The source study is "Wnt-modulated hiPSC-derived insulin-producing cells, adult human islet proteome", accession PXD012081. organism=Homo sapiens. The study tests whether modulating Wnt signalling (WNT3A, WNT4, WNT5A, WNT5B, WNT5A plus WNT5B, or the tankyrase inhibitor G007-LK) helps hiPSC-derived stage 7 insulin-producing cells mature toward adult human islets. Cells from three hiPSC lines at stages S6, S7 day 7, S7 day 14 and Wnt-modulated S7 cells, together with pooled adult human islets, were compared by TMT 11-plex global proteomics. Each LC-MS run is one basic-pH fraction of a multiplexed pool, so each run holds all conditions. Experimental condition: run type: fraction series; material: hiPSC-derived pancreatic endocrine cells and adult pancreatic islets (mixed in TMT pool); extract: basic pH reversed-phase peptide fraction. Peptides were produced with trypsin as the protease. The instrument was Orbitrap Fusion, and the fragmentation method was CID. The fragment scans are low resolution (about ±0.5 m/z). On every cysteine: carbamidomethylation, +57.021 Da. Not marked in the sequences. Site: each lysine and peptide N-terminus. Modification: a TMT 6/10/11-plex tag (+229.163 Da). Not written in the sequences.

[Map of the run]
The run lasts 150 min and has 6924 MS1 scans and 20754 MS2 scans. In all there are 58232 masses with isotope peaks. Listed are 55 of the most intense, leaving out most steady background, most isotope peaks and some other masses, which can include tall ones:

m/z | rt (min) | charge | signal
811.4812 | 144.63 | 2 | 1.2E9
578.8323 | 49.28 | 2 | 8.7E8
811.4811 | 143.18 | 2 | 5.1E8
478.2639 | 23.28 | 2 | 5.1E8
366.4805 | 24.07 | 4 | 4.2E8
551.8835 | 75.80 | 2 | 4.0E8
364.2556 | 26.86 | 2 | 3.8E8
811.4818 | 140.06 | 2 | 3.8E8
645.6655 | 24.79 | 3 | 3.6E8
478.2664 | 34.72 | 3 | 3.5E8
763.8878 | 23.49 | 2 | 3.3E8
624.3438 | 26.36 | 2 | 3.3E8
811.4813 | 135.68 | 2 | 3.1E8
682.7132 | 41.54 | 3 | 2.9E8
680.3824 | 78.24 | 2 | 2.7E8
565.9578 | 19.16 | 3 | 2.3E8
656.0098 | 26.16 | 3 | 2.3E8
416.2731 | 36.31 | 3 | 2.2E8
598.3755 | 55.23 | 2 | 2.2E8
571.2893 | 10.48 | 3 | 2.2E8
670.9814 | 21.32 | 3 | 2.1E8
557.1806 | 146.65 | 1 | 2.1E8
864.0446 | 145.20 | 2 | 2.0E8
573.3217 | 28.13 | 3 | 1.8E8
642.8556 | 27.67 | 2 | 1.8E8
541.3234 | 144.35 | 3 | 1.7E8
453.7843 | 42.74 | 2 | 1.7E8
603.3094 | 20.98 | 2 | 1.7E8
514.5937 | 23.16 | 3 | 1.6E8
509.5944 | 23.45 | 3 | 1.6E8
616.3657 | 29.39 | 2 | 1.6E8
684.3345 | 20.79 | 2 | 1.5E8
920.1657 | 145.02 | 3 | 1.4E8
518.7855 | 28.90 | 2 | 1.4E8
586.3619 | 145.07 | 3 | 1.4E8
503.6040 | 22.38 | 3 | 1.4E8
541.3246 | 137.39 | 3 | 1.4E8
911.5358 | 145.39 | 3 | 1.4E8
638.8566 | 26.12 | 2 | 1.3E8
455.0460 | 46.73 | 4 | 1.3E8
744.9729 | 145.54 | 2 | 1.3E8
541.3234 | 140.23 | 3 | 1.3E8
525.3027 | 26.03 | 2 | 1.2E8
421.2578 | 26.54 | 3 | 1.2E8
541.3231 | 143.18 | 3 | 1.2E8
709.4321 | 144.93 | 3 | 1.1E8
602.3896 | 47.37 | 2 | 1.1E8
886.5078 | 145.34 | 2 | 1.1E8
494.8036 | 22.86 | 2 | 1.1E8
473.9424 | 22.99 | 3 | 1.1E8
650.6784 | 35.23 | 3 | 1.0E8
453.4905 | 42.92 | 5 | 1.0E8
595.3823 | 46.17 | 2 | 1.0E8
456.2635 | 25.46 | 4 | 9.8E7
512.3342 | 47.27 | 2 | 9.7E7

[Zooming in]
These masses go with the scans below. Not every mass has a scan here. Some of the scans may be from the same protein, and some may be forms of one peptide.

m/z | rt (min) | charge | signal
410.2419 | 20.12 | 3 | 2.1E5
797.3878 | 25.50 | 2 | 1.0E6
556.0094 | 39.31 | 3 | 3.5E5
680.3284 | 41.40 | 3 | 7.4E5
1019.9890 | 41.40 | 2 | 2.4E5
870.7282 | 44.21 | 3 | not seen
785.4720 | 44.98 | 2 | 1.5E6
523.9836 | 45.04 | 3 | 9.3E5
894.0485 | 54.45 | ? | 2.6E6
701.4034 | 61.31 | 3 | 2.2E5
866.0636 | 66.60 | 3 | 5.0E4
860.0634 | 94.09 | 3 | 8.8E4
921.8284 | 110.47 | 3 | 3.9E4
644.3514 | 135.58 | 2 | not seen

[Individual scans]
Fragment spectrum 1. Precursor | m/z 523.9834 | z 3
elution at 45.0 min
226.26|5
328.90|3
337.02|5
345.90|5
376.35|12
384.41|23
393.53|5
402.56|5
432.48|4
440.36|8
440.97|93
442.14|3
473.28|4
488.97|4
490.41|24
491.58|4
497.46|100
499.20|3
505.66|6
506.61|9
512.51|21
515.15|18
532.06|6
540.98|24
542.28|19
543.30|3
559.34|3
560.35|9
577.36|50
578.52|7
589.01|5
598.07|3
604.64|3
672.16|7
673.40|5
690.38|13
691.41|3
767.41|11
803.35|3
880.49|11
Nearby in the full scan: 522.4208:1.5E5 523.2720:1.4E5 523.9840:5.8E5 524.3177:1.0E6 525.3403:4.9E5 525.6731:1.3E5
Matched peaks: {"y(1) +K": 376.35, "y(2) +N": 490.41, "y(3) +S": 577.36, "y(4) +L": 690.38, "y(4)++": 345.90, "y(7)++ +PQL": 515.15, "b(3) +SPQ": 542.28, "b(5) +PQ": 767.41, "b(5)++": 384.41, "b(6) +L": 880.49, "b(6)++": 440.97, "b(7)++ +L": 497.46, "b(8)++ +S": 540.98, "b(9)++ +N": 598.07, "y(2)-NH3": 473.28, "y(3)-H2O": 559.34, "y(3)-NH3": 560.35, "y(2) isotope": 491.58, "b(3) isotope": 543.30, "y(3) isotope": 578.52, "y(4) isotope": 691.41}
Potential peptides:
* SPQPQLLSNK [almost certain, 99%]
Source protein: Leucine--tRNA ligase, mitochondrial (LARS2, Q15031)

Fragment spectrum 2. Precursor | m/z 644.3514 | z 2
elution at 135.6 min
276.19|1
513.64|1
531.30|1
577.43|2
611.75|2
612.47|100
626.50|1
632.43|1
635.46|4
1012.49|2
Matched peaks: {"y(2) +TR": 276.19, "b(6)": 1012.49, "a(3)": 577.43, "precursor-H2O++": 635.46}
Potential peptides:
* DIFM[Oxidation]FITR [about even, 60%]
Source protein: Sister chromatid cohesion protein PDS5 homolog B (PDS5B, Q9NTI5), if the peptide is right

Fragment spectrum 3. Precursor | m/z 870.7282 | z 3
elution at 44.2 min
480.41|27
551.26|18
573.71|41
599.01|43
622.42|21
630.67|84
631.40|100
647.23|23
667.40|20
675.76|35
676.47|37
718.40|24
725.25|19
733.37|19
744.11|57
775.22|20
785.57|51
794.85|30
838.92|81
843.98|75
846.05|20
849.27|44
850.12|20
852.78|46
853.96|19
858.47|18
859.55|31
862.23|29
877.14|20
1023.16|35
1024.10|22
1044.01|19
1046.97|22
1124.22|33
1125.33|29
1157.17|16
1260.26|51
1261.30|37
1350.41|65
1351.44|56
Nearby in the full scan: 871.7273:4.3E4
Matched peaks: {"y(6)": 775.22, "y(8) +FT": 1023.16, "y(9) +T": 1124.22, "y(11) +PE": 1350.41, "y(11)++": 675.76, "y(12)++ +D": 733.37, "b(3) +HLA": 551.26, "b(9)": 1260.26, "b(9)++": 630.67, "b(11)++ +PE": 744.11, "b(16)++": 1046.97, "y(5) or b(4)-H2O": 647.23, "y(8) isotope": 1024.10, "y(9) isotope": 1125.33, "b(9) isotope": 1261.30, "y(11) isotope": 1351.44}
Potential peptides:
* HLANM[Oxidation]M[Oxidation]GEDPETFTQEDIDR [highly likely, 90%]
Source protein: Small ribosomal subunit protein uS9m (MRPS9, P82933)

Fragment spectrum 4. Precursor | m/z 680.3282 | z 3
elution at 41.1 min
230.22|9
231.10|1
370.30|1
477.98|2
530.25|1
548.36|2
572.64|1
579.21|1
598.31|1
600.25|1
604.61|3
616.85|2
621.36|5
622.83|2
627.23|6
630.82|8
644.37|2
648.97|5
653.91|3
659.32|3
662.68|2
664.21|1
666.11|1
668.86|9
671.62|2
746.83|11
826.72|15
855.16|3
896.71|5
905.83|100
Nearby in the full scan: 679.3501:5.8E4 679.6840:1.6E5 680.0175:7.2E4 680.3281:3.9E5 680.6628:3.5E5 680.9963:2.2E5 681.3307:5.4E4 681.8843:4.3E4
Matched peaks: {"y(2) +PN": 230.22, "b(7)++": 477.98, "b(13)++": 826.72, "b(14)++ +G": 855.16, "b(15)++ +T": 905.83, "y(13)-H2O++": 668.86, "b(15)-H2O++": 896.71, "b(12)++ or y(14)-H2O++": 746.83}
Potential peptides:
* EGLRPGDTTSTFCGTPN [highly likely, 90%]
Source protein: Protein kinase C iota type (PRKCI, P41743)

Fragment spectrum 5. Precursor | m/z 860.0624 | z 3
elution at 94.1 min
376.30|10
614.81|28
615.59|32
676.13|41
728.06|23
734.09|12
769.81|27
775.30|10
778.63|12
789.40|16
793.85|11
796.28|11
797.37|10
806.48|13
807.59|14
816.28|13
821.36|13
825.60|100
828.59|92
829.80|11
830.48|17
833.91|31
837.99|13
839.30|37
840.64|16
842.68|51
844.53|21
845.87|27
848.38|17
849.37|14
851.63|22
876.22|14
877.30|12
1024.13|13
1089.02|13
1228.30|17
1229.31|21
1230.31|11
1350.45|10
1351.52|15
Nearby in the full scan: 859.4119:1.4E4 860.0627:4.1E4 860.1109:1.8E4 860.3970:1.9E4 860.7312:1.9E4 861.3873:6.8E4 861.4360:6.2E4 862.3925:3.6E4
Against scan 3, this peptide measures about 32.00 Da lighter. Shared peaks include that scan's y(6), y(11) and y(11)++. Moved by the same mass, divided by the ion's charge: scan 3's b(9)++ to 614.81, b(11)++ to 728.06.
Matched peaks: {"y(6)": 775.30, "y(7) +T": 876.22, "y(11)": 1350.45, "y(11)++": 676.13, "b(5)": 796.28, "b(9)++": 614.81, "b(11)++ +PE": 728.06, "b(12)++ +T": 778.63}
Potential peptides:
* HLANMMGEDPETFTQEDIDR [highly likely, 90%]
Source protein: Small ribosomal subunit protein uS9m (MRPS9, P82933)

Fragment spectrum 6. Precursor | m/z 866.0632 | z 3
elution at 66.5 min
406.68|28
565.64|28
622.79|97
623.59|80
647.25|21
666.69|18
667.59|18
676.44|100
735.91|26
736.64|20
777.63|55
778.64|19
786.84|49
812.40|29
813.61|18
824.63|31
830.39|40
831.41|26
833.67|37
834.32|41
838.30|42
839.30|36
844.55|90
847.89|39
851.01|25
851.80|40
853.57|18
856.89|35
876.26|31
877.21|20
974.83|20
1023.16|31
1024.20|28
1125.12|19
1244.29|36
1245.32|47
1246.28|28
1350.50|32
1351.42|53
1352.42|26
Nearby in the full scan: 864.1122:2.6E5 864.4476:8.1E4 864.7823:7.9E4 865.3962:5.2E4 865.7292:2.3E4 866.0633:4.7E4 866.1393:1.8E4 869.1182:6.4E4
Matched peaks: {"y(5)": 647.25, "y(7) +TQ": 876.26, "y(8) +F": 1023.16, "y(11) +PET": 1350.50, "b(5)": 812.40, "b(5)++": 406.68, "b(8)++ +MGE": 565.64, "b(9) +D": 1244.29, "b(9)++": 622.79, "b(11)++ +PE": 735.91, "b(12)++ +T": 786.84, "b(15)++ +FTQ": 974.83, "y(11)-H2O++": 666.69, "b(13)-H2O++": 851.01, "y(7) isotope": 877.21}
Potential peptides:
* HLANM[Oxidation]MGEDPETFTQEDIDR as its M+2 isotope [about even, 45%]
* HLANM[Oxidation]MGEDPETFTQ[Deamidated]EDIDR as its M+1 isotope [less likely, 25%]
Deamidation and a 13C precursor both add about 1 Da.
Source protein: Small ribosomal subunit protein uS9m (MRPS9, P82933), if the peptide is right

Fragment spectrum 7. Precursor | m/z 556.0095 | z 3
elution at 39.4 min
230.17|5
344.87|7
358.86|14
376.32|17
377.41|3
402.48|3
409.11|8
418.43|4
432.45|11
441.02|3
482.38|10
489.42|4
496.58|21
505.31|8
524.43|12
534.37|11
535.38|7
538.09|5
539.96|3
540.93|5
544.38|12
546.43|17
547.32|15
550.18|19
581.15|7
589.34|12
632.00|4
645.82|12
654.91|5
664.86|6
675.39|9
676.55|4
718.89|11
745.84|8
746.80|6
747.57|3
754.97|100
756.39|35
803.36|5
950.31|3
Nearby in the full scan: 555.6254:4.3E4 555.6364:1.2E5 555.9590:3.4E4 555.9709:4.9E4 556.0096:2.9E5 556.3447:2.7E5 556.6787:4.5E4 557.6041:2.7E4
Matched peaks: {"y(1) +K": 376.32, "y(2) +L": 489.42, "y(3) +G": 546.43, "y(4) +E": 675.39, "y(5) +Q": 803.36, "y(5)++": 402.48, "b(2)++ +KE": 358.86, "b(3)++ +F": 432.45, "b(4)++ +Q": 496.58, "b(6)++ +EG": 589.34, "b(7)++ +L": 645.82, "precursor-H2O+++": 550.18, "y(1) isotope": 377.41, "y(4) isotope": 676.55}
Potential peptides:
* KEFQEGLK [almost certain, 99%]
Source protein: Cholinesterase (BCHE, P06276)

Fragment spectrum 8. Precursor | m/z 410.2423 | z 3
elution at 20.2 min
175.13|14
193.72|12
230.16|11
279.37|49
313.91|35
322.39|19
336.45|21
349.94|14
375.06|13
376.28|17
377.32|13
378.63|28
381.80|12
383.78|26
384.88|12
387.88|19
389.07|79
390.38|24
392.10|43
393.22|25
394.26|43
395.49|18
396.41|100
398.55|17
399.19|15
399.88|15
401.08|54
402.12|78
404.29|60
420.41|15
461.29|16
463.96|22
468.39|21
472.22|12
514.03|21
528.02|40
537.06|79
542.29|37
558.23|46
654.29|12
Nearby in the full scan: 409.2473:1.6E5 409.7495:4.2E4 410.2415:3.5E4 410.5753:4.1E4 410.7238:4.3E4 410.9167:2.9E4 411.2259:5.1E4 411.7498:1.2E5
Matched peaks: {"y(1) +R": 175.13, "y(3) +SQ": 390.38, "y(4) +A": 461.29, "y(5) +P": 558.23, "b(1)++ +R": 193.72, "b(3)++ +VW": 336.45, "b(5)++ +PA": 420.41, "b(6)++ +S": 463.96, "b(7)++ +Q": 528.02, "b(2)-NH3": 468.39, "precursor-H2O+++": 404.29}
Potential peptides:
* RVWPASQR [almost certain, 99%]
Source protein: Ceramide transfer protein (CERT1, Q9Y5P4)

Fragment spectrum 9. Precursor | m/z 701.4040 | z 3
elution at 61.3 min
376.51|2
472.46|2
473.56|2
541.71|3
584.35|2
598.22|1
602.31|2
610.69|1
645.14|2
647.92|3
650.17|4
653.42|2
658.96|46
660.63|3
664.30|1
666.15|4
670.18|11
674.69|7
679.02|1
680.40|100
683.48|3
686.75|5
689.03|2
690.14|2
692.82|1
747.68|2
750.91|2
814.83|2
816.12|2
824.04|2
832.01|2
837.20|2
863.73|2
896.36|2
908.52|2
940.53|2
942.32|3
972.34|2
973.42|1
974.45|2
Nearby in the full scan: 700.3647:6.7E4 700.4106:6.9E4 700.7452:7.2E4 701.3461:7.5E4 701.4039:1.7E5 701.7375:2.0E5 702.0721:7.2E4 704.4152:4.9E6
Matched peaks: no ion series assigned
Potential peptides:
* EAM[Oxidation]M[Oxidation]GLAQIYKK [more likely than not, 65%]
* EAM[Oxidation]M[Oxidation]GLAQLYKK [less likely, 25%]
These differ only by I and L, which have the same mass.
Source protein: Sister chromatid cohesion protein PDS5 homolog B (PDS5B, Q9NTI5) (or a close relative)

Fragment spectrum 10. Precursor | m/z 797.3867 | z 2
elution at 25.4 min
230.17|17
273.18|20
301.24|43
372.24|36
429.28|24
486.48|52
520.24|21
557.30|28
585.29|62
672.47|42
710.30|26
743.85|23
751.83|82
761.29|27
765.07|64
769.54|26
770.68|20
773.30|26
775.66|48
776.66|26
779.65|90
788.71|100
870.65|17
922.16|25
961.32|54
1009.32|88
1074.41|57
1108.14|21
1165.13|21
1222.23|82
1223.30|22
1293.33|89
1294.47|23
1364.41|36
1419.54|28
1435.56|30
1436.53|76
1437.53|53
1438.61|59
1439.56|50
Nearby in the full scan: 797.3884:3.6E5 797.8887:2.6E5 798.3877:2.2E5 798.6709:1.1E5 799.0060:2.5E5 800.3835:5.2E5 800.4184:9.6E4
Matched peaks: {"y(4)": 520.24, "y(7) +ECI": 922.16, "y(8) +S": 1009.32, "y(9) +V": 1108.14, "y(10) +G": 1165.13, "y(11) +G": 1222.23, "y(12) +A": 1293.33, "b(1) +A": 301.24, "b(2) +A": 372.24, "b(3) +G": 429.28, "b(5) +GV": 585.29, "b(6) +S": 672.47, "b(8) +EC": 961.32, "b(9) +I": 1074.41, "b(12) +CNA": 1419.54, "a(1)": 273.18, "a(5)": 557.30, "a(7)": 773.30, "precursor-H2O++": 788.71, "y(11) isotope": 1223.30, "y(12) isotope": 1294.47}
Potential peptides:
* AAGGVSECICNAR [almost certain, 99%]
Source protein: Protein crumbs homolog 2 (CRB2, Q5IJ48)

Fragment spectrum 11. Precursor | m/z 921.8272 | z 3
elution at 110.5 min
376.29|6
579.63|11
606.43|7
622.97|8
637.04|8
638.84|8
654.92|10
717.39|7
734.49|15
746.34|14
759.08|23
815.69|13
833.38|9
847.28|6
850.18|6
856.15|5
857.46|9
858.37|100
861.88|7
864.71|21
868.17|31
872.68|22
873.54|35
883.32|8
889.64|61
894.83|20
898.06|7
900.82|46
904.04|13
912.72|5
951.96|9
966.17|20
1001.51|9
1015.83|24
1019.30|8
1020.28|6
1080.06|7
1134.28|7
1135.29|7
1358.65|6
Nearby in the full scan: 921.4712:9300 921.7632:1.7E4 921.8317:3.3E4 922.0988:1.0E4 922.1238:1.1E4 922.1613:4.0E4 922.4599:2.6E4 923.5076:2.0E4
Matched peaks: {"y(1) +K": 376.29, "y(3) +TE": 606.43, "y(4) +Q": 734.49, "y(5) +V": 833.38, "y(6) +W": 1019.30, "y(7) +D": 1134.28, "y(10)++ +EDI": 746.34, "y(12)++ +DD": 861.88, "b(6)++": 579.63, "b(7)++ +D": 637.04, "b(9)++ +ED": 759.08, "b(10)++ +I": 815.69, "b(11)++ +D": 872.68, "b(12)++ +W": 966.17, "y(4)-NH3": 717.39, "y(6)-H2O": 1001.51, "y(6) isotope": 1020.28}
Potential peptides:
* KELVNDDEDIDWVQTEK [almost certain, 99%]
Source protein: Protein kinase C iota type (PRKCI, P41743)

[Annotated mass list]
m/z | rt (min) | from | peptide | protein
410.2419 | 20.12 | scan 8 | RVWPASQR | CERT1
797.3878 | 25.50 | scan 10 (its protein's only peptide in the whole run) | AAGGVSECICNAR | CRB2 (rests on one peptide)
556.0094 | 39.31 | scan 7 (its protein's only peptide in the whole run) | KEFQEGLK | BCHE (rests on one peptide)
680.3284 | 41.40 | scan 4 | EGLRPGDTTSTFCGTPN | PRKCI
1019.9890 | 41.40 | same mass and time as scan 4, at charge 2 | EGLRPGDTTSTFCGTPN | PRKCI
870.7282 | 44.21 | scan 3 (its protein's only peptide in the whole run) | HLANM[Oxidation]M[Oxidation]GEDPETFTQEDIDR | MRPS9 (rests on one peptide)
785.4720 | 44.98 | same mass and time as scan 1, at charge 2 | SPQPQLLSNK | LARS2
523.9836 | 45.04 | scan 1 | SPQPQLLSNK | LARS2
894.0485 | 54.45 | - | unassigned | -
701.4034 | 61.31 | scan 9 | EAM[Oxidation]M[Oxidation]GLAQIYKK (I or L uncertain) | PDS5B (or a close relative)
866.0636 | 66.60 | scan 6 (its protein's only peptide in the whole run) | HLANM[Oxidation]MGEDPETFTQEDIDR as its M+2 isotope (only a guess) | MRPS9, if the peptide is right (rests on one peptide)
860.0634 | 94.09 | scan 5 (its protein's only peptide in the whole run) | HLANMMGEDPETFTQEDIDR | MRPS9 (rests on one peptide)
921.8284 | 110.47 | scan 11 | KELVNDDEDIDWVQTEK | PRKCI
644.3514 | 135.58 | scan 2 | DIFM[Oxidation]FITR (uncertain) | PDS5B, if the peptide is right

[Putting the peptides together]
- Scans 4 and 11: 2 peptides of Protein kinase C iota type (PRKCI, P41743). These scans cover residues 287-303 and 402-418 of its 596 residues.